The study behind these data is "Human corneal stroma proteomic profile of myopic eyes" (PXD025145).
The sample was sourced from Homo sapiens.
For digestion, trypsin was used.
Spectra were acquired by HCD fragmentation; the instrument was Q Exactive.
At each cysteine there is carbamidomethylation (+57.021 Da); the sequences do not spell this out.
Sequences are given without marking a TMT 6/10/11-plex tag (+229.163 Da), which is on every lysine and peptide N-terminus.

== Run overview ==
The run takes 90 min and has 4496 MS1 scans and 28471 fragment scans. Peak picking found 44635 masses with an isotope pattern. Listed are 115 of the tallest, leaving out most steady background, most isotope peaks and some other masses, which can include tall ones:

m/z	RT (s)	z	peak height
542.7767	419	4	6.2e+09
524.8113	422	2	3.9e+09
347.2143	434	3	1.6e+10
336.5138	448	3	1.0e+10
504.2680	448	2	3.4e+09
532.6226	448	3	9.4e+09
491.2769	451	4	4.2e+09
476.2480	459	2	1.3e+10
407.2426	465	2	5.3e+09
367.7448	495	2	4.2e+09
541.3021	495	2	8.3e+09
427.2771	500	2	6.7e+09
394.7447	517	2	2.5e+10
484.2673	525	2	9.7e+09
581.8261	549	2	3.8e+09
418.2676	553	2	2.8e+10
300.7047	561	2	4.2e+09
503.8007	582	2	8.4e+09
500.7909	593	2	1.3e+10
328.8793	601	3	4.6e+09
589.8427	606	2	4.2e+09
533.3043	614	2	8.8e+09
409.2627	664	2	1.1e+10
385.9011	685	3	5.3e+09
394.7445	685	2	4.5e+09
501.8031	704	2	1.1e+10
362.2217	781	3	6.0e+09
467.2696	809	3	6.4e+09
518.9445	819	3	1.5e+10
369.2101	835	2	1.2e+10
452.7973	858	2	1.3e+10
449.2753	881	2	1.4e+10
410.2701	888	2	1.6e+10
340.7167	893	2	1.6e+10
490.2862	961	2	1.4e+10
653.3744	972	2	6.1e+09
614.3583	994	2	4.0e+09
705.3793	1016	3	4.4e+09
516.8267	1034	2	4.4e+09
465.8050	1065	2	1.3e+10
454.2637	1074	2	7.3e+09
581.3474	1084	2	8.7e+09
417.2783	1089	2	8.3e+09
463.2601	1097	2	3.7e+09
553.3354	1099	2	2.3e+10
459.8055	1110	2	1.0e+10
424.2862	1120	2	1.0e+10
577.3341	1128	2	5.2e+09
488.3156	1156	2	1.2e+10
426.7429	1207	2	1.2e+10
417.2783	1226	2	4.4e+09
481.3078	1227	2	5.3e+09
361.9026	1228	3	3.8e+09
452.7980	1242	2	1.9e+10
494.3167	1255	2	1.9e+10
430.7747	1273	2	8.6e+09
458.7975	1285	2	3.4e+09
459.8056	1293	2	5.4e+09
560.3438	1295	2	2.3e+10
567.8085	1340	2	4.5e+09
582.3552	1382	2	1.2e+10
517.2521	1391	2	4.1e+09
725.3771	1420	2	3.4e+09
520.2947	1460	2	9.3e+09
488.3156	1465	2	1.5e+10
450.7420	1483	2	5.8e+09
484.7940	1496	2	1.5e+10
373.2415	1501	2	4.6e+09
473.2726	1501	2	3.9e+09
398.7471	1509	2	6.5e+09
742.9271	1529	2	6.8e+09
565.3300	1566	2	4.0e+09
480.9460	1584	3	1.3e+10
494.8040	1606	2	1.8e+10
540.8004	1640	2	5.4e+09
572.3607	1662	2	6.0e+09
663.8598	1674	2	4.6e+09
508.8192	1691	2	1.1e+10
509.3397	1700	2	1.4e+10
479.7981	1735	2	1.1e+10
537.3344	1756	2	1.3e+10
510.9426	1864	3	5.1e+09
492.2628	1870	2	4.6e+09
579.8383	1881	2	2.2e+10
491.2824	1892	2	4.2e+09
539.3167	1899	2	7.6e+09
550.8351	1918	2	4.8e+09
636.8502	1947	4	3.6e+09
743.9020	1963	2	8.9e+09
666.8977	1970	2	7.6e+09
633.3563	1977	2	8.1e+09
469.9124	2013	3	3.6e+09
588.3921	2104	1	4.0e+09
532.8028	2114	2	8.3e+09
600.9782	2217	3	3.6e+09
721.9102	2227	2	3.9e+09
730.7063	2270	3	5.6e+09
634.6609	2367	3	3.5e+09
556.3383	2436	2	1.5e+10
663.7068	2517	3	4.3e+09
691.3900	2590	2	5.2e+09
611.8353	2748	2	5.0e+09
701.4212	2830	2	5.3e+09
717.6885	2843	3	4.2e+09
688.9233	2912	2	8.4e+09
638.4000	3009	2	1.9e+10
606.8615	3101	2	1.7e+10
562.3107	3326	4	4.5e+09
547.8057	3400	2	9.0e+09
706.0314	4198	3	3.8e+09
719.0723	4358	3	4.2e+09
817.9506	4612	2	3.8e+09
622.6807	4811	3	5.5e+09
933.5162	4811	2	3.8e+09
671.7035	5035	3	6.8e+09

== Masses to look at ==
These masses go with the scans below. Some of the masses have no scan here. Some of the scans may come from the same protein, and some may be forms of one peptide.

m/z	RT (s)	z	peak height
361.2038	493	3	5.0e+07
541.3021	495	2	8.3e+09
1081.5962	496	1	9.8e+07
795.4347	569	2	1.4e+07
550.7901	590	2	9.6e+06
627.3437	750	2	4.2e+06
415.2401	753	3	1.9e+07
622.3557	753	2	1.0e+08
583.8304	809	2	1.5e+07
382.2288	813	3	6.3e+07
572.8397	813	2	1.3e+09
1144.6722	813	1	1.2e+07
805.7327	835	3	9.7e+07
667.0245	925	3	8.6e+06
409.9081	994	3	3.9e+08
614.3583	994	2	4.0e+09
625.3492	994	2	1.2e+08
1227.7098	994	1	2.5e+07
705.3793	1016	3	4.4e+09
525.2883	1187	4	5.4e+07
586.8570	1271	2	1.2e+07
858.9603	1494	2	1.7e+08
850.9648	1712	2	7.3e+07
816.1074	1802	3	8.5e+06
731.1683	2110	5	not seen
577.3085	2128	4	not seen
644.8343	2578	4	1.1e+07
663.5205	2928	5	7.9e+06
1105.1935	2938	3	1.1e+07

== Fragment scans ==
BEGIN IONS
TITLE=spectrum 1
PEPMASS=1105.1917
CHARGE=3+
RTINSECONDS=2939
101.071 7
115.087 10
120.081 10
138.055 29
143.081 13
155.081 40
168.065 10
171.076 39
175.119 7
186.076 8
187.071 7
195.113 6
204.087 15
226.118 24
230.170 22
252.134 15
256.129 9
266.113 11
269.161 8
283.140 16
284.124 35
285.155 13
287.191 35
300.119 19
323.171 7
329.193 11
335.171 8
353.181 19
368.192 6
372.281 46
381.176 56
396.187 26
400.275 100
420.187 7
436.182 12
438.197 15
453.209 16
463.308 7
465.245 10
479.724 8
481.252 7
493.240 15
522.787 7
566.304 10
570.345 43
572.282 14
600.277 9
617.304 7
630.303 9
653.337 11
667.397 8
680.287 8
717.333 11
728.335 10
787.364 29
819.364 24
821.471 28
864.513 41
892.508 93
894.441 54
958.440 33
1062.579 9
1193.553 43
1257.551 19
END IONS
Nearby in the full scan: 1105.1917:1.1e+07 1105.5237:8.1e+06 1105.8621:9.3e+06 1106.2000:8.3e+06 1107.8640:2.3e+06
Fragment ions: 175.12 [y1 +R]; 329.19 [y3 +GP]; 630.30 [y6 +GPM[Oxidation]]; 717.33 [y7 +S]; 958.44 [y10 +P[Oxidation]GA]; 479.72 [y10²⁺]; 1257.55 [y13 +P[Oxidation]GE]; 819.36 [y17²⁺]; 287.19 [b1 +G]; 400.28 [b2 +L]; 570.35 [b4 +P[Oxidation]G]; 667.40 [b5 +P]; 821.47 [b7 +PG]; 892.51 [b8 +A]; 1062.58 [b10 +P[Oxidation]G]; 566.30 [y6-CH4SO]; 653.34 [y7-CH4SO]; 894.44 [y10-CH4SO]; 1193.55 [y13-CH4SO]; 787.36 [y17-CH4SO²⁺]; 372.28 [a2]; 864.51 [a8]; 226.12 [internal PGA]; 252.13 [internal GPP]; 266.11 [internal PGE-H2O]; 283.14 [internal GPQ]; 284.12 [internal PGE]; 300.12 [internal GEP[Oxidation]]; 323.17 [internal PPGA]; 381.18 [internal PPGE]; 396.19 [internal P[Oxidation]GPQ]; 453.21 [internal P[Oxidation]GPQG]; 493.24 [internal P[Oxidation]GPPGA]; 600.28 [internal P[Oxidation]GPQGF]; 101.07 [immonium Q]; 120.08 [immonium F]; 230.17 [intact tag]
Shortlist:
- GLP[Oxidation]GPPGAP[Oxidation]GPQGFQGPPGEP[Oxidation]GEP[Oxidation]GASGPM[Oxidation]GPR [30%]
- GLP[Oxidation]GPPGAP[Oxidation]GPQGFQGPPGEP[Oxidation]GEP[Oxidation]GASGP[Oxidation]MGPR [5%]
These differ only in where the modification sits.

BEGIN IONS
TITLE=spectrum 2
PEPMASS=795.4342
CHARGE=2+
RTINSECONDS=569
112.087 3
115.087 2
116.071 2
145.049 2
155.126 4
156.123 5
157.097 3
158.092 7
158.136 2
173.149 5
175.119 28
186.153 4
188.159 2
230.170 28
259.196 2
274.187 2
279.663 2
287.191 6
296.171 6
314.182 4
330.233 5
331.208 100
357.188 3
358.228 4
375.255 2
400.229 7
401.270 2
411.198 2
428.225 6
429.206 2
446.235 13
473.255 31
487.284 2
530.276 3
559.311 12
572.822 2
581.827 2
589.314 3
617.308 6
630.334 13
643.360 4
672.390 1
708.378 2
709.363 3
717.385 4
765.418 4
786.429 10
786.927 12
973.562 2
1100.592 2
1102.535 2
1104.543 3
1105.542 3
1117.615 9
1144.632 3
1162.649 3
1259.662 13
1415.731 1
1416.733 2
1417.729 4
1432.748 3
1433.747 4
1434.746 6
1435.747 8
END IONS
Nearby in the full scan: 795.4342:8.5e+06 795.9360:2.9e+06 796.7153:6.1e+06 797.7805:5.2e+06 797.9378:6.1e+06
Fragment ions: 175.12 [y1 +R]; 274.19 [y2 +V]; 331.21 [y3 +G]; 446.24 [y4 +D]; 973.56 [y7 +P[Oxidation]GK]; 487.28 [y7²⁺]; 1117.62 [y9 +GS]; 559.31 [y9²⁺]; 287.19 [b1 +G]; 358.23 [b2 +A]; 473.26 [b3 +D]; 530.28 [b4 +G]; 617.31 [b5 +S]; 1144.63 [b8 +P[Oxidation]GK]; 572.82 [b8²⁺]; 1259.66 [b9 +D]; 630.33 [b9²⁺]; 708.38 [b11²⁺ +GV]; 158.09 [y1-NH3]; 314.18 [y3-NH3]; 428.23 [y4-H2O]; 429.21 [y4-NH3]; 1100.59 [y9-NH3]; 259.20 [a1]; 330.23 [a2]; 589.31 [a5]; 786.43 [precursor-H2O²⁺]; 786.93 [precursor-NH3²⁺]; 157.10 [internal GV]; 643.36 [internal P[Oxidation]GKD]; 112.09 [immonium R-NH3]; 230.17 [intact tag]
Shortlist:
- GADGSP[Oxidation]GKDGVR [75%]

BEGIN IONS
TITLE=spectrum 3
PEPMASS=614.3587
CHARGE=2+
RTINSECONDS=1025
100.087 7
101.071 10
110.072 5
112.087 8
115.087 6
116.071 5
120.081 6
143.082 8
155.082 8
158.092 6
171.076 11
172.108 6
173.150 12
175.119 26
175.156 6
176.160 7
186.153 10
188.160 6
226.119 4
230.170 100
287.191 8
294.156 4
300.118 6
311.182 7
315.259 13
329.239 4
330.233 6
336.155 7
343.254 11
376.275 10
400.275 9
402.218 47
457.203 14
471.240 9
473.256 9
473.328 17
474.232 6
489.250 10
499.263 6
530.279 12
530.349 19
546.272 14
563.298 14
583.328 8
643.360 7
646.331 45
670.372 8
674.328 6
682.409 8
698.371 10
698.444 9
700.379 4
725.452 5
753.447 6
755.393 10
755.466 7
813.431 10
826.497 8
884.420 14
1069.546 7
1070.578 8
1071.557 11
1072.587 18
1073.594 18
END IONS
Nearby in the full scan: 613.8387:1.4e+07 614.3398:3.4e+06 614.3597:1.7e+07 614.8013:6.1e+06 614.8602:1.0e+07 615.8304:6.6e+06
Fragment ions: 376.28 [y1 +K]; 473.33 [y2 +P]; 530.35 [y3 +G]; 698.44 [y5 +PA]; 755.47 [y6 +G]; 826.50 [y7 +A]; 287.19 [b1 +G]; 402.22 [b2 +D]; 473.26 [b3 +A]; 530.28 [b4 +G]; 698.37 [b6 +PA]; 755.39 [b7 +G]; 670.37 [a6]; 226.12 [internal AGP]; 230.17 [intact tag]
Shortlist:
- GDAGPAGPK [99%]

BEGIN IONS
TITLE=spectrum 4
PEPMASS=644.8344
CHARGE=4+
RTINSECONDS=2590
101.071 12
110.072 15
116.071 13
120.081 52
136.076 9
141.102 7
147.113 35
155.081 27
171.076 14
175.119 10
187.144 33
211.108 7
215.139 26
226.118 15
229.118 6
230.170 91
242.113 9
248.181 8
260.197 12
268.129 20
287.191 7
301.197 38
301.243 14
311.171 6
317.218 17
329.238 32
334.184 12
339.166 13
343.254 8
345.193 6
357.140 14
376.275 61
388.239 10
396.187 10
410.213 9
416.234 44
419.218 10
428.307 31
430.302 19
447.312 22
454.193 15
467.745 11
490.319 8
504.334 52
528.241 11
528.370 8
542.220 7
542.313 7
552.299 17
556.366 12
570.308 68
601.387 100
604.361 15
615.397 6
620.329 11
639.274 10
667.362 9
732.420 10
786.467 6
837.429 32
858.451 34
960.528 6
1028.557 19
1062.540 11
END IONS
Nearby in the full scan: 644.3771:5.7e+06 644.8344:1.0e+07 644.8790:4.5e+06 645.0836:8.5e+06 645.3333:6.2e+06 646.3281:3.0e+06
Fragment ions: 376.28 [y1 +K]; 447.31 [y2 +A]; 504.33 [y3 +G]; 601.39 [y4 +P]; 301.20 [y4²⁺]; 786.47 [y6 +GQ]; 620.33 [y11²⁺]; 287.19 [b1 +G]; 416.23 [b2 +E]; 570.31 [b4 +PG]; 667.36 [b5 +P]; 837.43 [b7 +P[Oxidation]G]; 1062.54 [b10 +PAG]; 552.30 [b4-H2O]; 388.24 [a2]; 542.31 [a4]; 155.08 [internal PG]; 171.08 [internal P[Oxidation]G]; 211.11 [internal PP[Oxidation]]; 226.12 [internal QP]; 242.11 [internal P[Oxidation]GA]; 268.13 [internal GPP[Oxidation]]; 339.17 [internal P[Oxidation]GPA]; 357.14 [internal P[Oxidation]GAD]; 396.19 [internal P[Oxidation]GPAG]; 454.19 [internal PP[Oxidation]GAD]; 542.22 [internal P[Oxidation]GADGQ]; 101.07 [immonium Q]; 120.08 [immonium F]; 230.17 [intact tag]
Shortlist:
- GEPGPP[Oxidation]GPAGFAGPP[Oxidation]GADGQPGAK [70%]

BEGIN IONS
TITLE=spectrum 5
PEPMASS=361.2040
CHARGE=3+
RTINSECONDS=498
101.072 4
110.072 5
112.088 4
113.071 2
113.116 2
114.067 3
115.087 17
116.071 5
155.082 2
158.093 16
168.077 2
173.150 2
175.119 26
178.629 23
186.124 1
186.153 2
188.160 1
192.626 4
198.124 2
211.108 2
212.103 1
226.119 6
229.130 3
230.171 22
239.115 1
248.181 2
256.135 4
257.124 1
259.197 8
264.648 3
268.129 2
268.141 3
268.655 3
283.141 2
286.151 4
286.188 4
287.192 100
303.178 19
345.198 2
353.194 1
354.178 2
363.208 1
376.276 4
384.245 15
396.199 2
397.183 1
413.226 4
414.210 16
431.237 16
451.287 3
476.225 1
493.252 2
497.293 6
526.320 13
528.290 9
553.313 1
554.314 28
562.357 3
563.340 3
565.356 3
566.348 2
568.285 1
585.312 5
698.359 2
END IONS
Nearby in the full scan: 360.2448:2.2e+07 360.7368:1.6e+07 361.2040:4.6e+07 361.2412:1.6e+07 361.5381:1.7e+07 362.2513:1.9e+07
Fragment ions: 175.12 [y1 +R]; 303.18 [y3 +GA]; 431.24 [y4 +Q]; 528.29 [y5 +P]; 264.65 [y5²⁺]; 585.31 [y6 +G]; 698.36 [y7 +P[Oxidation]]; 287.19 [b1 +G]; 384.25 [b2 +P]; 497.29 [b3 +P[Oxidation]]; 554.31 [b4 +G]; 158.09 [y1-NH3]; 229.13 [y2-NH3]; 286.15 [y3-NH3]; 413.23 [y4-H2O]; 414.21 [y4-NH3]; 256.14 [y5-NH3²⁺]; 568.29 [y6-NH3]; 259.20 [a1]; 526.32 [a4]; 155.08 [internal GP]; 198.12 [internal PQ-CO]; 211.11 [internal PP[Oxidation]]; 226.12 [internal PQ]; 257.12 [internal QGA]; 268.13 [internal PP[Oxidation]G]; 283.14 [internal GPQ]; 354.18 [internal PQGA]; 101.07 [immonium Q]; 112.09 [immonium R-NH3]; 230.17 [intact tag]
Shortlist:
- GPP[Oxidation]GPQGAR [90%]

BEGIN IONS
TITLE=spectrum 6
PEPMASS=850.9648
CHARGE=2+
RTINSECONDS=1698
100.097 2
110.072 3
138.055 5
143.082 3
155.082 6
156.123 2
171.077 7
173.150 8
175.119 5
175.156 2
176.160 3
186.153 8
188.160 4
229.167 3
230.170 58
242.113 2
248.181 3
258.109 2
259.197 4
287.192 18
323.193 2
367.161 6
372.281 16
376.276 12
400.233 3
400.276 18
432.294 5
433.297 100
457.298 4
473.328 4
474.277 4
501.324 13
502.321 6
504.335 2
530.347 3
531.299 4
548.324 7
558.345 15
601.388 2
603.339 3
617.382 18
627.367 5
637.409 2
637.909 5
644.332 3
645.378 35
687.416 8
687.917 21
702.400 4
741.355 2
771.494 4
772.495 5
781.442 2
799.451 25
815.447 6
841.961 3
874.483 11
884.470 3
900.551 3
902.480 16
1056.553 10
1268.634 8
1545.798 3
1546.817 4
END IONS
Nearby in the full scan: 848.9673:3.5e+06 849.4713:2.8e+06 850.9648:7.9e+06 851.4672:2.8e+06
Fragment ions: 376.28 [y1 +K]; 433.30 [y2 +G]; 548.32 [y3 +D]; 702.40 [y5 +GP]; 799.45 [y6 +P]; 287.19 [b1 +G]; 400.28 [b2 +L]; 501.32 [b3 +T]; 558.35 [b4 +G]; 645.38 [b5 +S]; 815.45 [b7 +P[Oxidation]G]; 902.48 [b8 +S]; 1056.55 [b10 +PG]; 1268.63 [b12 +PD]; 531.30 [y3-NH3]; 781.44 [y6-H2O]; 627.37 [b5-H2O]; 884.47 [b8-H2O]; 259.20 [a1]; 372.28 [a2]; 473.33 [a3]; 530.35 [a4]; 617.38 [a5]; 874.48 [a8]; 841.96 [precursor-H2O²⁺]; 143.08 [internal P[Oxidation]G-CO]; 155.08 [internal PG]; 171.08 [internal P[Oxidation]G]; 242.11 [internal GSP]; 258.11 [internal GSP[Oxidation]]; 367.16 [internal PGPD]; 230.17 [intact tag]
Shortlist:
- GLTGSP[Oxidation]GSPGPDGK [70%]

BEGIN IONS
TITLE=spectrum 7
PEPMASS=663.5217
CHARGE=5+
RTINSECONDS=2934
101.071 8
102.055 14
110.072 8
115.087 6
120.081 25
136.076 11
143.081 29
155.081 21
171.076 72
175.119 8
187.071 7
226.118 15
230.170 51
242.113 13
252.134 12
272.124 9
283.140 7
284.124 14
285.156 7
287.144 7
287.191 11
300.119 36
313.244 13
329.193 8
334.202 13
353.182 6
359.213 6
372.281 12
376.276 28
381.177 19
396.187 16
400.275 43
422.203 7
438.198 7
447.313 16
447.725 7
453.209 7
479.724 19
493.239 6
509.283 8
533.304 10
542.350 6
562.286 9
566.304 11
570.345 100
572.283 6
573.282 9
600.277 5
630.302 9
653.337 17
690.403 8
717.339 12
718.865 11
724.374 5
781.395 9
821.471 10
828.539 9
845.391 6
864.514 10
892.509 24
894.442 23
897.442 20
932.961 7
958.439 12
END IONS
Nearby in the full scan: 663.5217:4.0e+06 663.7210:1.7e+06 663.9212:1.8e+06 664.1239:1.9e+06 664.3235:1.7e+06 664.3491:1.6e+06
Fragment ions: 175.12 [y1 +R]; 329.19 [y3 +GP]; 573.28 [y5 +PM[Oxidation]]; 287.14 [y5²⁺]; 630.30 [y6 +G]; 717.34 [y7 +S]; 845.39 [y9 +GA]; 958.44 [y10 +P[Oxidation]]; 479.72 [y10²⁺]; 287.19 [b1 +G]; 400.28 [b2 +L]; 570.35 [b4 +P[Oxidation]G]; 821.47 [b7 +PPG]; 892.51 [b8 +A]; 509.28 [y5-CH4SO]; 566.30 [y6-CH4SO]; 653.34 [y7-CH4SO]; 724.37 [y8-CH4SO]; 781.40 [y9-CH4SO]; 894.44 [y10-CH4SO]; 447.73 [y10-CH4SO²⁺]; 372.28 [a2]; 542.35 [a4]; 864.51 [a8]; 226.12 [internal PGA]; 242.11 [internal GAP[Oxidation]]; 252.13 [internal GPP]; 283.14 [internal GPQ]; 284.12 [internal GEP]; 300.12 [internal P[Oxidation]GE]; 396.19 [internal P[Oxidation]GPQ]; 422.20 [internal P[Oxidation]GPPG]; 453.21 [internal P[Oxidation]GPQG]; 493.24 [internal P[Oxidation]GPPGA]; 600.28 [internal P[Oxidation]GPQGF]; 101.07 [immonium Q]; 102.06 [immonium E]; 120.08 [immonium F]; 230.17 [intact tag]
Shortlist:
- GLP[Oxidation]GPPGAP[Oxidation]GPQGFQGPP[Oxidation]GEPGEP[Oxidation]GASGPM[Oxidation]GPR [15%]
- GLP[Oxidation]GPPGAP[Oxidation]GPQGFQGPPGEP[Oxidation]GEP[Oxidation]GASGPM[Oxidation]GPR [15%]
These differ only in where the modification sits.

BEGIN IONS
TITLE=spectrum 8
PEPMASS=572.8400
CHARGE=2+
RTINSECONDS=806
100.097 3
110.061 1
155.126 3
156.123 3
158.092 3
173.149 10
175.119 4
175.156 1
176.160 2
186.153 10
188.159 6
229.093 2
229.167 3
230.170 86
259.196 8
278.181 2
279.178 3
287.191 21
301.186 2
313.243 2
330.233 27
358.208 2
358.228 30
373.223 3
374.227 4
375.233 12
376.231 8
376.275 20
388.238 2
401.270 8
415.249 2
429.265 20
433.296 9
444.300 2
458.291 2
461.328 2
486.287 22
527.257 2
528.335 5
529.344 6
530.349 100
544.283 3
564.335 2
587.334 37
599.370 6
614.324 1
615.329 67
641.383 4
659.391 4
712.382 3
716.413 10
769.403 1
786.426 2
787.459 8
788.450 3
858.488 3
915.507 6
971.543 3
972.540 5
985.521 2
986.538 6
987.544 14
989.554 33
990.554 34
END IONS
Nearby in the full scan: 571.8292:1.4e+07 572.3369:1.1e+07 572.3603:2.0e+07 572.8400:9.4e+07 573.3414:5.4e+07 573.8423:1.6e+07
Fragment ions: 376.28 [y1 +K]; 433.30 [y2 +G]; 530.35 [y3 +P]; 659.39 [y4 +E]; 716.41 [y5 +G]; 858.49 [y7 +AA]; 287.19 [b1 +G]; 358.23 [b2 +A]; 429.27 [b3 +A]; 486.29 [b4 +G]; 615.33 [b5 +E]; 712.38 [b6 +P]; 769.40 [b7 +G]; 641.38 [y4-H2O]; 259.20 [a1]; 330.23 [a2]; 401.27 [a3]; 458.29 [a4]; 587.33 [a5]; 230.17 [intact tag]
Shortlist:
- GAAGEPGK [99%]

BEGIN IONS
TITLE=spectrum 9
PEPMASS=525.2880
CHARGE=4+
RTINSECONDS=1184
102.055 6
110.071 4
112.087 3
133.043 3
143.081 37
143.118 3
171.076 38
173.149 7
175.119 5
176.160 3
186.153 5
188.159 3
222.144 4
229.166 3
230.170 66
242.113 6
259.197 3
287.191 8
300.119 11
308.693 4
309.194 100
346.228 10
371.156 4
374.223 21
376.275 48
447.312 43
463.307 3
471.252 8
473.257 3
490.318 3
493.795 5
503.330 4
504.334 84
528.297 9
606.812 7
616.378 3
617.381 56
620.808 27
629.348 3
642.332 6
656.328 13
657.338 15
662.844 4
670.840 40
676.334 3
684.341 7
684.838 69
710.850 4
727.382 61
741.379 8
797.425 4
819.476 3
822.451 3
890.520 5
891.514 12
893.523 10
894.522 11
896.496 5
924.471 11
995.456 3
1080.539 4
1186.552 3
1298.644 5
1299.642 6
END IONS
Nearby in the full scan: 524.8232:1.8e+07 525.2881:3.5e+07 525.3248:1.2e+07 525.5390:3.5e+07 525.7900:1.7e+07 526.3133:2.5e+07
Fragment ions: 376.28 [y1 +K]; 447.31 [y2 +A]; 504.33 [y3 +G]; 617.38 [y4 +P[Oxidation]]; 309.19 [y4²⁺]; 287.19 [b1 +G]; 374.22 [b2 +S]; 528.30 [b4 +PG]; 657.34 [b5 +E]; 471.25 [b8²⁺ +AGR]; 620.81 [b11²⁺ +P[Oxidation]GE]; 656.33 [b12²⁺ +A]; 684.84 [b13²⁺ +G]; 741.38 [b14²⁺ +L]; 924.47 [b8-NH3]; 259.20 [a1]; 346.23 [a2]; 629.35 [a5]; 143.08 [internal P[Oxidation]G-CO]; 171.08 [internal P[Oxidation]G]; 242.11 [internal SPG]; 300.12 [internal P[Oxidation]GE]; 371.16 [internal SPGE]; 102.06 [immonium E]; 112.09 [immonium R-NH3]; 230.17 [intact tag]
Shortlist:
- GSPGEAGRP[Oxidation]GEAGLP[Oxidation]GAK [70%]

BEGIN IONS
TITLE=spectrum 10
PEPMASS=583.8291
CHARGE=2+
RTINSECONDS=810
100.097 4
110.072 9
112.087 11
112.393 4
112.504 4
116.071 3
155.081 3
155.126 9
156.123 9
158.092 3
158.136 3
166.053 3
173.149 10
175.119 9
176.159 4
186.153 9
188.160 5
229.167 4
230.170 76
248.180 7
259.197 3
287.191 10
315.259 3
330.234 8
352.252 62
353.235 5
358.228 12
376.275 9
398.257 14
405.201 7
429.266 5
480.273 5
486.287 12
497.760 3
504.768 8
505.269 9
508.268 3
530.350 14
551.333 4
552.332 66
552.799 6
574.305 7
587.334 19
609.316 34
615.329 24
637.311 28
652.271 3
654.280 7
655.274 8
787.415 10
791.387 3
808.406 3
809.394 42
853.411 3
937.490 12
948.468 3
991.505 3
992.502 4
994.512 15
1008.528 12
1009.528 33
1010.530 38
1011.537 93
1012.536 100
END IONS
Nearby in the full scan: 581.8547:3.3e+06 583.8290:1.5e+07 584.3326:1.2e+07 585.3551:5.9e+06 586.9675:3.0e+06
Fragment ions: 376.28 [y1 +K]; 530.35 [y3 +PG]; 287.19 [b1 +G]; 358.23 [b2 +A]; 429.27 [b3 +A]; 486.29 [b4 +G]; 637.31 [b5 +E[Cation:Na]]; 791.39 [b7 +PG]; 259.20 [a1]; 330.23 [a2]; 609.32 [a5]; 230.17 [intact tag]
Shortlist:
- GAAGEPGK, carrying a sodium ion in place of a proton (+21.982 Da) at an undetermined site [40%]

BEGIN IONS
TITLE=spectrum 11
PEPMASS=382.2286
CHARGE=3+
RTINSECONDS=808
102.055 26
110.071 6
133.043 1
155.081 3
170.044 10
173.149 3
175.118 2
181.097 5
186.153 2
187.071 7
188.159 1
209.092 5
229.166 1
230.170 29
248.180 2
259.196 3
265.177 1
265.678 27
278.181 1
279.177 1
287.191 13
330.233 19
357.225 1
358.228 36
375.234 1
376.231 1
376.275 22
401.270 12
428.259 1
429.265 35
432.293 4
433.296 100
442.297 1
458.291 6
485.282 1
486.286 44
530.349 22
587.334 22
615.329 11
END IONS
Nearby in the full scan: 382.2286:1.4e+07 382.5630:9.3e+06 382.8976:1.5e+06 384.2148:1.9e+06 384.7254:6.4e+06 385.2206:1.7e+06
Same neutral mass as scan 8, at another charge and at about the same time. Shared peaks include that scan's b1, b2, b3, b4, b5, y1, y2 and y3.
Fragment ions: 376.28 [y1 +K]; 433.30 [y2 +G]; 530.35 [y3 +P]; 265.68 [y3²⁺]; 287.19 [b1 +G]; 358.23 [b2 +A]; 429.27 [b3 +A]; 486.29 [b4 +G]; 615.33 [b5 +E]; 259.20 [a1]; 330.23 [a2]; 401.27 [a3]; 458.29 [a4]; 587.33 [a5]; 155.08 [internal PG]; 187.07 [internal GE]; 102.06 [immonium E]; 230.17 [intact tag]
Shortlist:
- GAAGEPGK [99%]

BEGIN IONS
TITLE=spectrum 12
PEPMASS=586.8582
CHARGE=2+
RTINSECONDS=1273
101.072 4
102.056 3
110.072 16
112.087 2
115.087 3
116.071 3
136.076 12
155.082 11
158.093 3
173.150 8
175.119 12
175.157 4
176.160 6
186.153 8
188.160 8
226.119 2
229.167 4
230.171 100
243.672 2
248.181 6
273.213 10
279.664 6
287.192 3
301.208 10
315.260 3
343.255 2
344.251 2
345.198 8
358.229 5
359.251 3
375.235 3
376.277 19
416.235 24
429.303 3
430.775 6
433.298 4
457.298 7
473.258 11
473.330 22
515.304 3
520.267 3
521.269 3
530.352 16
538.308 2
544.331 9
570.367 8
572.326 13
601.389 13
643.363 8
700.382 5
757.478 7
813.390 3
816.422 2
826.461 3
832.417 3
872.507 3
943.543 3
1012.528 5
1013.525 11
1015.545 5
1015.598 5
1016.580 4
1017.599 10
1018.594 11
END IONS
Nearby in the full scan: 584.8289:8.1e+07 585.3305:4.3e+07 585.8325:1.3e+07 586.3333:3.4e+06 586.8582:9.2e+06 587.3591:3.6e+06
Fragment ions: 376.28 [y1 +K]; 473.33 [y2 +P]; 530.35 [y3 +G]; 601.39 [y4 +A]; 757.48 [y6 +GV]; 872.51 [y7 +D]; 301.21 [b1 +A]; 416.24 [b2 +D]; 473.26 [b3 +G]; 572.33 [b4 +V]; 643.36 [b5 +A]; 700.38 [b6 +G]; 359.25 [y1-NH3]; 273.21 [a1]; 544.33 [a4]; 226.12 [internal AGP]; 230.17 [intact tag]
Shortlist:
- ADGVAGPK [99%]

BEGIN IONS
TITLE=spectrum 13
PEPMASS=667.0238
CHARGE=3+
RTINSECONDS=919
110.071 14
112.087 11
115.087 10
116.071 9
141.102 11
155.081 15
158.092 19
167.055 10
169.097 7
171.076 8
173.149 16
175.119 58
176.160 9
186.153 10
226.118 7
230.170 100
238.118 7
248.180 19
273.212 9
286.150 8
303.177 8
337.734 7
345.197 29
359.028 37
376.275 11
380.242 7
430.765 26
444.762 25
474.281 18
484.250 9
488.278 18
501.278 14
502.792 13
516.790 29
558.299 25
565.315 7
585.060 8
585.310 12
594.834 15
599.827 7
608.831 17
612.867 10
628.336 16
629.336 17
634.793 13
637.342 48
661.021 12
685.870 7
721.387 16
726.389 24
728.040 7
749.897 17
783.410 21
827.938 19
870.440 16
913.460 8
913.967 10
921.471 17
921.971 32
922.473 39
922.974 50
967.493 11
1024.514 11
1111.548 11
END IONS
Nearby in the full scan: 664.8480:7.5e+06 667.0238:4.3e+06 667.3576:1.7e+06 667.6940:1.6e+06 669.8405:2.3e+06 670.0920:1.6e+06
Fragment ions: 175.12 [y1 +R]; 303.18 [y3 +GA]; 501.28 [y5 +PT]; 558.30 [y6 +G]; 629.34 [y7 +A]; 726.39 [y8 +P]; 783.41 [y9 +G]; 870.44 [y10 +S]; 967.49 [y11 +P]; 484.25 [y11²⁺]; 1024.51 [y12 +G]; 1111.55 [y13 +S]; 827.94 [y16²⁺ +KGE]; 345.20 [b1 +D]; 380.24 [b3²⁺ +KG]; 444.76 [b4²⁺ +E]; 488.28 [b5²⁺ +S]; 516.79 [b6²⁺ +G]; 565.32 [b7²⁺ +P]; 608.83 [b8²⁺ +S]; 637.34 [b9²⁺ +G]; 685.87 [b10²⁺ +P]; 721.39 [b11²⁺ +A]; 749.90 [b12²⁺ +G]; 158.09 [y1-NH3]; 286.15 [y3-NH3]; 599.83 [b8-H2O²⁺]; 628.34 [b9-H2O²⁺]; 661.02 [precursor-H2O³⁺]; 141.10 [internal PA-CO]; 155.08 [internal GP]; 169.10 [internal PA]; 226.12 [internal GPA]; 112.09 [immonium R-NH3]; 230.17 [intact tag]
Shortlist:
- DKGESGPSGPAGPTGAR [99%]

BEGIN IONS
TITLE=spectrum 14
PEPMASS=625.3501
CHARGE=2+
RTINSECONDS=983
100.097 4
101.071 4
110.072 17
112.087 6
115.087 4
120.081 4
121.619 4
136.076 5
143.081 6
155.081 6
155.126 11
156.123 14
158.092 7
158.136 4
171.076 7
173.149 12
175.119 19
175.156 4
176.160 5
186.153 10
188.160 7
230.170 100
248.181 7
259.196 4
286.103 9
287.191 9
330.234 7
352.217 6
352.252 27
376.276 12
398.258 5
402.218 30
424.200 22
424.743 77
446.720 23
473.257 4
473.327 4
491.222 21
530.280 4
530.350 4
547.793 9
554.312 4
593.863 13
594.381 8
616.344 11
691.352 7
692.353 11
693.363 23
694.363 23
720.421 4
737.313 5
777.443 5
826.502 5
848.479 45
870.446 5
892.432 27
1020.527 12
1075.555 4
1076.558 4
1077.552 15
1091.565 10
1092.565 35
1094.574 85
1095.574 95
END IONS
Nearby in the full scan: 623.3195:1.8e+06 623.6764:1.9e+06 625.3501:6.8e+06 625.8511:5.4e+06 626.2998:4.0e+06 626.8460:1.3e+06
Fragment ions: none
Shortlist: none found

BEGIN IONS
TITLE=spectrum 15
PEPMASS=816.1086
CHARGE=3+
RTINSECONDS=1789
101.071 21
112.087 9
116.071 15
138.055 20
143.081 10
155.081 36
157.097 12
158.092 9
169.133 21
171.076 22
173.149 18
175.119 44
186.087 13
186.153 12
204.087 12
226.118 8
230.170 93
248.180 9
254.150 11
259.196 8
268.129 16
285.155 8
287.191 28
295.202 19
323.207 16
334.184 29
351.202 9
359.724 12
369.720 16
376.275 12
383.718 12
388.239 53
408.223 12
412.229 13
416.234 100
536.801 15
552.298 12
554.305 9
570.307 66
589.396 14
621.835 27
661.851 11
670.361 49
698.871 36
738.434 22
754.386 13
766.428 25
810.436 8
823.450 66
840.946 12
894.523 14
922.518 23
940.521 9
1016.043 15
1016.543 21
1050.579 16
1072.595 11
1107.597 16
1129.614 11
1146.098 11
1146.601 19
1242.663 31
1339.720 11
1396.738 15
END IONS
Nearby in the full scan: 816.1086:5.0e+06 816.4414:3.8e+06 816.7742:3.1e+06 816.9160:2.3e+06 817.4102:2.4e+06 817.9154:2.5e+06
Fragment ions: 175.12 [y1 +R]; 589.40 [y3 +GK]; 295.20 [y3²⁺]; 359.72 [y4²⁺ +E]; 1072.60 [y8]; 536.80 [y8²⁺]; 1129.61 [y9 +G]; 1242.66 [y10 +P[Oxidation]]; 621.84 [y10²⁺]; 1339.72 [y11 +P]; 670.36 [y11²⁺]; 1396.74 [y12 +G]; 698.87 [y12²⁺]; 840.95 [y15²⁺ +GVQ]; 1016.04 [y19²⁺]; 287.19 [b1 +G]; 416.23 [b2 +E]; 570.31 [b4 +PG]; 766.43 [b6 +PV]; 823.45 [b7 +G]; 922.52 [b8 +V]; 1050.58 [b9 +Q]; 1107.60 [b10 +G]; 158.09 [y1-NH3]; 661.85 [y11-NH3²⁺]; 754.39 [y13-NH3²⁺]; 552.30 [b4-H2O]; 259.20 [a1]; 388.24 [a2]; 738.43 [a6]; 894.52 [a8]; 810.44 [precursor-NH3³⁺]; 143.08 [internal P[Oxidation]G-CO]; 155.08 [internal PG]; 157.10 [internal VG]; 171.08 [internal P[Oxidation]G]; 186.09 [internal QG]; 226.12 [internal GPA]; 254.15 [internal GPV]; 268.13 [internal GPP[Oxidation]]; 285.16 [internal GVQ]; 351.20 [internal PGPV]; 408.22 [internal PGPVG]; 101.07 [immonium Q]; 112.09 [immonium R-NH3]; 230.17 [intact tag]; 1016.54 [y19²⁺ M+1]
Shortlist:
- GEPGPVGVQGPP[Oxidation]GPAGEEGKR [90%]

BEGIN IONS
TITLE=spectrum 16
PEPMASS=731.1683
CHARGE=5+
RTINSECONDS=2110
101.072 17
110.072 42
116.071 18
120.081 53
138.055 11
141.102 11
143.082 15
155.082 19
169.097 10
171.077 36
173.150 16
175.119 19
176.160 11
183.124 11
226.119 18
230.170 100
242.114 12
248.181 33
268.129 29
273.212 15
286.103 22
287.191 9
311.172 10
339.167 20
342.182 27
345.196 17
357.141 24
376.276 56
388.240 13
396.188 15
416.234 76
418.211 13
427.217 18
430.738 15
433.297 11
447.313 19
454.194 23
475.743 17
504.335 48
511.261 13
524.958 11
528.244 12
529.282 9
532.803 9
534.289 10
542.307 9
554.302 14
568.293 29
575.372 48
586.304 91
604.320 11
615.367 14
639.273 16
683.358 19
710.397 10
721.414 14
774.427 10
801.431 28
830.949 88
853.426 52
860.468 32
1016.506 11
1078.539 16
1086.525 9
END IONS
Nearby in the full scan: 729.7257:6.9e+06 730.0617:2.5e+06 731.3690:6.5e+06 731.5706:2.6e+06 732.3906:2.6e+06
Fragment ions: 376.28 [y1 +K]; 447.31 [y2 +A]; 504.34 [y3 +G]; 575.37 [y4 +A]; 860.47 [y7 +P[Oxidation]GD]; 430.74 [y7²⁺]; 287.19 [b1 +G]; 416.23 [b2 +E]; 529.28 [b3 +P[Oxidation]]; 586.30 [b4 +G]; 683.36 [b5 +P]; 853.43 [b7 +P[Oxidation]G]; 1078.54 [b10 +PAG]; 568.29 [b4-H2O]; 388.24 [a2]; 226.12 [internal GPA]; 242.11 [internal AGP[Oxidation]]; 268.13 [internal P[Oxidation]GP]; 286.10 [internal P[Oxidation]GD]; 339.17 [internal P[Oxidation]GPA]; 357.14 [internal P[Oxidation]GAD]; 396.19 [internal P[Oxidation]GPAG]; 615.37 [internal AKGE]; 101.07 [immonium Q]; 120.08 [immonium F]; 230.17 [intact tag]
Shortlist:
- GEP[Oxidation]GPP[Oxidation]GPAGFAGP[Oxidation]P[Oxidation]GADGQP[Oxidation]GAKGEP[Oxidation]GDAGAK [40%]

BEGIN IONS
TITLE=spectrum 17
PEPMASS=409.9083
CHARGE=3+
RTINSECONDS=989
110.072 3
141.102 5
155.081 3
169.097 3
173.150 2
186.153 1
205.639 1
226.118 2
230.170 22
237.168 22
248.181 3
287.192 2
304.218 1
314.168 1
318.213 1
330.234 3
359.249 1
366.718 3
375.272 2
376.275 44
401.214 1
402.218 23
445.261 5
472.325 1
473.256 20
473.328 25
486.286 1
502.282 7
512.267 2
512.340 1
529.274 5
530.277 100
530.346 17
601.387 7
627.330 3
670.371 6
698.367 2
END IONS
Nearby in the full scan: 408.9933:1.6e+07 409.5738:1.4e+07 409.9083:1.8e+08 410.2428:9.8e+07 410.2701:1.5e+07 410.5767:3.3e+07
The same neutral mass as scan 3, in a different charge state. Shared peaks include that scan's b1, b2, b3, b4, b6, y1, y2 and y3.
Fragment ions: 376.28 [y1 +K]; 473.33 [y2 +P]; 237.17 [y2²⁺]; 530.35 [y3 +G]; 601.39 [y4 +A]; 287.19 [b1 +G]; 402.22 [b2 +D]; 473.26 [b3 +A]; 530.28 [b4 +G]; 627.33 [b5 +P]; 698.37 [b6 +A]; 359.25 [y1-NH3]; 512.34 [y3-H2O]; 512.27 [b4-H2O]; 445.26 [a3]; 502.28 [a4]; 670.37 [a6]; 141.10 [internal PA-CO]; 155.08 [internal GP]; 169.10 [internal PA]; 226.12 [internal AGP]; 230.17 [intact tag]
Shortlist:
- GDAGPAGPK [99%]

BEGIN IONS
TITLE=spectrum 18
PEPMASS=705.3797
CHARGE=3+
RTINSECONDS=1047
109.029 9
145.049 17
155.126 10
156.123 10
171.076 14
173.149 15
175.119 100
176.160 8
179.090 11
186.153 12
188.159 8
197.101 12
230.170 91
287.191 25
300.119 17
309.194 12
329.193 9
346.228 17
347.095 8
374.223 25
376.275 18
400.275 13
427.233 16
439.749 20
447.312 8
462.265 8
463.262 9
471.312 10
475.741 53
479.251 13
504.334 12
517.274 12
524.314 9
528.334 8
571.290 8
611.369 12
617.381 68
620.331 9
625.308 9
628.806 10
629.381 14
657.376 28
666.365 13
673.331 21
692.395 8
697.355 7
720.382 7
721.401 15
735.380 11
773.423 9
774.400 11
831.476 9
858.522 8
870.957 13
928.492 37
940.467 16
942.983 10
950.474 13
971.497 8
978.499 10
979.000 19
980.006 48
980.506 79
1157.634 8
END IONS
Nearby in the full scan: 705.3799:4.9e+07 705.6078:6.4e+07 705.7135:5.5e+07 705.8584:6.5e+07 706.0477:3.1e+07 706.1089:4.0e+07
Fragment ions: 376.28 [y1 +K]; 447.31 [y2 +A]; 504.33 [y3 +G]; 617.38 [y4 +P[Oxidation]]; 309.19 [y4²⁺]; 858.52 [y7 +AGL]; 1157.63 [y10 +P[Oxidation]GE]; 657.38 [y11²⁺ +R]; 721.40 [y13²⁺ +AG]; 870.96 [y16²⁺ +P[Oxidation]GE]; 287.19 [b1 +G]; 374.22 [b2 +S]; 673.33 [b5 +P[Oxidation]GE]; 479.25 [b8²⁺ +AGR]; 628.81 [b11²⁺ +P[Oxidation]GE]; 940.47 [b8-NH3]; 346.23 [a2]; 300.12 [internal P[Oxidation]GE]; 230.17 [intact tag]
Shortlist:
- GSP[Oxidation]GEAGRP[Oxidation]GEAGLP[Oxidation]GAK [70%]

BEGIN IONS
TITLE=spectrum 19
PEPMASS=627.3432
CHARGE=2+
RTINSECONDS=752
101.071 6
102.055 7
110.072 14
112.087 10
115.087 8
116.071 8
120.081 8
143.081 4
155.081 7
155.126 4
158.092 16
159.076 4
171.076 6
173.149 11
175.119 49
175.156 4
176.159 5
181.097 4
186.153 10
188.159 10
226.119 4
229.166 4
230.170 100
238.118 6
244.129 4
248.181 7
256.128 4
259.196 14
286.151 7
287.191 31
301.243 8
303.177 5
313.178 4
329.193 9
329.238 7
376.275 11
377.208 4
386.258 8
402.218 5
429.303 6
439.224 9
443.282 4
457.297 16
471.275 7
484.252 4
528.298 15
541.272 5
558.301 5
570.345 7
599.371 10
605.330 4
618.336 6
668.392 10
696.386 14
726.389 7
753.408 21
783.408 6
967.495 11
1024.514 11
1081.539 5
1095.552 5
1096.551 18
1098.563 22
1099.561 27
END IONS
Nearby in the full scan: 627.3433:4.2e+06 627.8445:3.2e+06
Compared with scan 13, the neutral mass is about 745.38 Da lighter. Recurring here: that scan's y1, y3, y6, y8, y9, y11 and y11²⁺.
Fragment ions: 175.12 [y1 +R]; 303.18 [y3 +GA]; 558.30 [y6 +GPT]; 726.39 [y8 +PA]; 783.41 [y9 +G]; 967.50 [y11 +PS]; 484.25 [y11²⁺]; 287.19 [b1 +G]; 471.28 [b3 +PS]; 528.30 [b4 +G]; 696.39 [b6 +PA]; 753.41 [b7 +G]; 158.09 [y1-NH3]; 286.15 [y3-NH3]; 541.27 [y6-NH3]; 259.20 [a1]; 443.28 [a3]; 668.39 [a6]; 618.34 [precursor-H2O²⁺]; 226.12 [internal GPA]; 238.12 [internal GPT-H2O]; 256.13 [internal GPT]; 112.09 [immonium R-NH3]; 230.17 [intact tag]
Shortlist:
- GPSGPAGPTGAR [99%]

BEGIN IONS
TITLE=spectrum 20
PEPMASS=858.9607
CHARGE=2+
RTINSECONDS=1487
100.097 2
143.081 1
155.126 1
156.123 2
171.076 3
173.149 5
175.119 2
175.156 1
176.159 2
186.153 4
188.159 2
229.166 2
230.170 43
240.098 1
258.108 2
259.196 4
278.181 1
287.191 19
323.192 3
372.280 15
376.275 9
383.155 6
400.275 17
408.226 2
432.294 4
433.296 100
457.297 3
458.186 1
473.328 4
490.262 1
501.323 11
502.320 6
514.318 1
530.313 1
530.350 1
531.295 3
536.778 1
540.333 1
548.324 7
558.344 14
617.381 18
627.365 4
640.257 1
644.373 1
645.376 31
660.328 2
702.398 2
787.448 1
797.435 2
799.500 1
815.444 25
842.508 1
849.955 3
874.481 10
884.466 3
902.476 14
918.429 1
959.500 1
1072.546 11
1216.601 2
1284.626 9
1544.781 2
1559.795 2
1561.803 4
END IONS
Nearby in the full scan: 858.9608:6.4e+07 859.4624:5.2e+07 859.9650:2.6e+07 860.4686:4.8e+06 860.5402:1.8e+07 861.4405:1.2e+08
Fragment ions: 376.28 [y1 +K]; 433.30 [y2 +G]; 548.32 [y3 +D]; 702.40 [y5 +GP]; 959.50 [y8 +GSP[Oxidation]]; 536.78 [y9²⁺ +P[Oxidation]]; 1216.60 [y11 +GS]; 287.19 [b1 +G]; 400.28 [b2 +L]; 501.32 [b3 +T]; 558.34 [b4 +G]; 645.38 [b5 +S]; 815.44 [b7 +P[Oxidation]G]; 902.48 [b8 +S]; 1072.55 [b10 +P[Oxidation]G]; 1284.63 [b12 +PD]; 530.31 [y3-H2O]; 531.30 [y3-NH3]; 540.33 [b4-H2O]; 627.37 [b5-H2O]; 797.44 [b7-H2O]; 884.47 [b8-H2O]; 259.20 [a1]; 372.28 [a2]; 473.33 [a3]; 530.35 [a4]; 617.38 [a5]; 787.45 [a7]; 874.48 [a8]; 849.96 [precursor-H2O²⁺]; 143.08 [internal P[Oxidation]G-CO]; 171.08 [internal P[Oxidation]G]; 240.10 [internal GSP[Oxidation]-H2O]; 258.11 [internal GSP[Oxidation]]; 383.16 [internal P[Oxidation]GPD]; 230.17 [intact tag]
Shortlist:
- GLTGSP[Oxidation]GSP[Oxidation]GPDGK [70%]

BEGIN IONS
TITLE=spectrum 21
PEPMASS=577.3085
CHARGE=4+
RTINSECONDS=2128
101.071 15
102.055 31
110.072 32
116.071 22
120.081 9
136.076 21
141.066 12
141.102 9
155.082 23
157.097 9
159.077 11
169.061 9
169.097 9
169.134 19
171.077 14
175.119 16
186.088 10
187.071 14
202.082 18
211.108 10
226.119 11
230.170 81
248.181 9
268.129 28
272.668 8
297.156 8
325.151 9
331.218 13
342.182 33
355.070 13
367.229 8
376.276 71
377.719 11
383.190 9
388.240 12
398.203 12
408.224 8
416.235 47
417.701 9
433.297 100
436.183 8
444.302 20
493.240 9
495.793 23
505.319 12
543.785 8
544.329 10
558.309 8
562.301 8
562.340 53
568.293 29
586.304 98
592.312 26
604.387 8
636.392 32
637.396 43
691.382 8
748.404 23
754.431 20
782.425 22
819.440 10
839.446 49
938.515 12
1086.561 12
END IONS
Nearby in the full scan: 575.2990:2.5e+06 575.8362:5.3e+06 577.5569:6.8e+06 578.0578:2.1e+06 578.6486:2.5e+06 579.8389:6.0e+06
Fragment ions: 376.28 [y1 +K]; 433.30 [y2 +G]; 562.34 [y3 +E]; 691.38 [y4 +E]; 748.40 [y5 +G]; 819.44 [y6 +A]; 1086.56 [y9 +P[Oxidation]GP]; 543.79 [y9²⁺]; 592.31 [y10²⁺ +P]; 416.24 [b2 +GE]; 586.30 [b4 +P[Oxidation]G]; 782.43 [b6 +PV]; 839.45 [b7 +G]; 938.52 [b8 +V]; 544.33 [y3-H2O]; 272.67 [y3-H2O²⁺]; 568.29 [b4-H2O]; 388.24 [a2]; 558.31 [a4]; 754.43 [a6]; 141.10 [internal PA-CO]; 155.08 [internal GP]; 157.10 [internal VG]; 159.08 [internal GE-CO]; 169.06 [internal GE-H2O]; 169.10 [internal PA]; 171.08 [internal P[Oxidation]G]; 186.09 [internal QG]; 187.07 [internal GE]; 211.11 [internal PP[Oxidation]]; 226.12 [internal GPA]; 268.13 [internal P[Oxidation]GP]; 325.15 [internal GPP[Oxidation]G]; 493.24 [internal PP[Oxidation]GPAG]; 101.07 [immonium Q]; 102.06 [immonium E]; 230.17 [intact tag]
Shortlist:
- GEP[Oxidation]GPVGVQGPP[Oxidation]GPAGEEGK [70%]
- GEP[Oxidation]GPVGVQGPPGP[Oxidation]AGEEGK [5%]
These differ only in where the modification sits.

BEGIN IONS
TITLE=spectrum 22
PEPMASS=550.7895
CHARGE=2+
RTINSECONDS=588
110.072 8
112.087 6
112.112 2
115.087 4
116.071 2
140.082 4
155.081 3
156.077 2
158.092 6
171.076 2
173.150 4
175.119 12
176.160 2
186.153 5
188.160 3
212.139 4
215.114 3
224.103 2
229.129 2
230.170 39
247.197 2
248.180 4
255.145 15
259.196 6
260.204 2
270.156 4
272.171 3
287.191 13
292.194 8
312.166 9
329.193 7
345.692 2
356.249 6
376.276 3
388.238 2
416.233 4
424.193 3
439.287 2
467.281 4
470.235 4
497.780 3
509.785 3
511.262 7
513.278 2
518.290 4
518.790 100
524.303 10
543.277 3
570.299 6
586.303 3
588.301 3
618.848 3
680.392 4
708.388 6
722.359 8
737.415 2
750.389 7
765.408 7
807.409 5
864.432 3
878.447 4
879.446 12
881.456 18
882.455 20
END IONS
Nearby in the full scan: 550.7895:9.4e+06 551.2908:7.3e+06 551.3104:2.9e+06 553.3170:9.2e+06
Fragment ions: 175.12 [y1 +R]; 272.17 [y2 +P]; 329.19 [y3 +G]; 513.28 [y5 +PS]; 570.30 [y6 +G]; 287.19 [b1 +G]; 588.30 [b4 +PM[Oxidation]G]; 158.09 [y1-NH3]; 255.15 [y2-NH3]; 312.17 [y3-NH3]; 750.39 [y8-CH4SO]; 467.28 [b3-CH4SO]; 524.30 [b4-CH4SO]; 708.39 [b6-CH4SO]; 765.41 [b7-CH4SO]; 259.20 [a1]; 356.25 [a2]; 518.79 [precursor-CH4SO²⁺]; 112.09 [immonium R-NH3]; 230.17 [intact tag]
Shortlist:
- GPM[Oxidation]GPSGPR [85%]
- GP[Oxidation]MGPSGPR [10%]
These differ only in where the modification sits.

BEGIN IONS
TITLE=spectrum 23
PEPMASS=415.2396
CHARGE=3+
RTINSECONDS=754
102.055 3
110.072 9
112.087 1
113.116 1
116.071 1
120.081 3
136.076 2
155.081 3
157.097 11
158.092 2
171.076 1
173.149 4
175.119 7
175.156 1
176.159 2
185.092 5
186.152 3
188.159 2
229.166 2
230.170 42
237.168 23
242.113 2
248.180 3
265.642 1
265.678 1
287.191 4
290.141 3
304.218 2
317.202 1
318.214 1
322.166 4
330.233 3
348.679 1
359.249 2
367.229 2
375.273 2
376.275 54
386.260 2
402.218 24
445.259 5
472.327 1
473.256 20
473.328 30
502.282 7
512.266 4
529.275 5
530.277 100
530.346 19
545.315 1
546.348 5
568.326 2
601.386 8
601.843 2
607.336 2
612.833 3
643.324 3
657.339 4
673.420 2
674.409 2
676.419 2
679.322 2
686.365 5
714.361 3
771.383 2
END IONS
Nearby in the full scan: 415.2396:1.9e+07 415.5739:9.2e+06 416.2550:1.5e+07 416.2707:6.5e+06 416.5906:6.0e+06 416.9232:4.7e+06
Compared with scan 17, the neutral mass is about 15.99 Da heavier. The peaks in common include that scan's b2, b3, b4, y1, y2, y2²⁺, y3 and y4. Moved by the same mass: scan 17's b5 to 643.32, b6 to 714.36.
Fragment ions: 376.28 [y1 +K]; 473.33 [y2 +P]; 237.17 [y2²⁺]; 530.35 [y3 +G]; 265.68 [y3²⁺]; 601.39 [y4 +A]; 287.19 [b1 +G]; 402.22 [b2 +D]; 473.26 [b3 +A]; 530.28 [b4 +G]; 643.32 [b5 +P[Oxidation]]; 714.36 [b6 +A]; 771.38 [b7 +G]; 359.25 [y1-NH3]; 512.27 [b4-H2O]; 445.26 [a3]; 502.28 [a4]; 686.37 [a6]; 155.08 [internal GP]; 157.10 [internal P[Oxidation]A-CO]; 171.08 [internal GP[Oxidation]]; 185.09 [internal P[Oxidation]A]; 242.11 [internal AGP[Oxidation]]; 230.17 [intact tag]
Shortlist:
- GDAGP[Oxidation]AGPK [90%]

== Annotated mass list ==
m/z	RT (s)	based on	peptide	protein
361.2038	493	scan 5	GPP[Oxidation]GPQGAR	COL1A1 (or a close relative)
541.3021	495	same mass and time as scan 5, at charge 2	GPP[Oxidation]GPQGAR	COL1A1 (or a close relative)
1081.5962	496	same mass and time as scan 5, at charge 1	GPP[Oxidation]GPQGAR	COL1A1 (or a close relative)
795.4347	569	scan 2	GADGSP[Oxidation]GKDGVR (uncertain)	COL1A1, if the peptide is right
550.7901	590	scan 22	GPM[Oxidation]GPSGPR (site uncertain)	COL1A1
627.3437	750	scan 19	GPSGPAGPTGAR	COL1A1
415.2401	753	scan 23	GDAGP[Oxidation]AGPK	COL1A1
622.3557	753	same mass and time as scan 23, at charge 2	GDAGP[Oxidation]AGPK	COL1A1
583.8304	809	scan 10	GAAGEPGK plus a sodium ion in place of a proton (+21.982 Da), site not determined (only a guess)	COL1A1, if the peptide is right
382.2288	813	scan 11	GAAGEPGK	COL1A1
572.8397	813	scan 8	GAAGEPGK	COL1A1
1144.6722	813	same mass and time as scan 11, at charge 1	GAAGEPGK	COL1A1
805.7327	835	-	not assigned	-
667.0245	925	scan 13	DKGESGPSGPAGPTGAR	COL1A1
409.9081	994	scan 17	GDAGPAGPK	COL1A1
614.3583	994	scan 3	GDAGPAGPK	COL1A1
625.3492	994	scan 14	not assigned	-
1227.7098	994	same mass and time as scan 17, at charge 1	GDAGPAGPK	COL1A1
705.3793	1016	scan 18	GSP[Oxidation]GEAGRP[Oxidation]GEAGLP[Oxidation]GAK (uncertain)	COL1A1, if the peptide is right
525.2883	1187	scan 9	GSPGEAGRP[Oxidation]GEAGLP[Oxidation]GAK (uncertain)	COL1A1, if the peptide is right
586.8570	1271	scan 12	ADGVAGPK	COL1A1
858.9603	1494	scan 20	GLTGSP[Oxidation]GSP[Oxidation]GPDGK (uncertain)	COL1A1, if the peptide is right
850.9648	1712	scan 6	GLTGSP[Oxidation]GSPGPDGK (uncertain)	COL1A1, if the peptide is right
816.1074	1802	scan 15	GEPGPVGVQGPP[Oxidation]GPAGEEGKR	COL1A1
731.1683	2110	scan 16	GEP[Oxidation]GPP[Oxidation]GPAGFAGP[Oxidation]P[Oxidation]GADGQP[Oxidation]GAKGEP[Oxidation]GDAGAK (only a guess)	COL1A1, if the peptide is right
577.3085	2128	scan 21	GEP[Oxidation]GPVGVQGPP[Oxidation]GPAGEEGK (uncertain)	COL1A1, if the peptide is right
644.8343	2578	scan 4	GEPGPP[Oxidation]GPAGFAGPP[Oxidation]GADGQPGAK (uncertain)	COL1A1, if the peptide is right
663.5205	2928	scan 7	GLP[Oxidation]GPPGAP[Oxidation]GPQGFQGPP[Oxidation]GEPGEP[Oxidation]GASGPM[Oxidation]GPR (only a guess)	COL1A1, if the peptide is right
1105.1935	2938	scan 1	GLP[Oxidation]GPPGAP[Oxidation]GPQGFQGPPGEP[Oxidation]GEP[Oxidation]GASGPM[Oxidation]GPR (only a guess)	COL1A1, if the peptide is right

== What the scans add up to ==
- Scans 3, 5, 8, 11, 12, 13, 15, 17, 19, 22 and 23: 8 peptides of Collagen alpha-1(I) chain (COL1A1, P02452). These scans cover residues 179-187, 245-253, 278-286, 449-469, 498-505, 587-594 and 780-796 of its 1464 residues. 1 of the peptides could also come from a close relative. Scans 1, 2, 4, 6, 7, 9, 10, 16, 18, 20 and 21 may belong here too.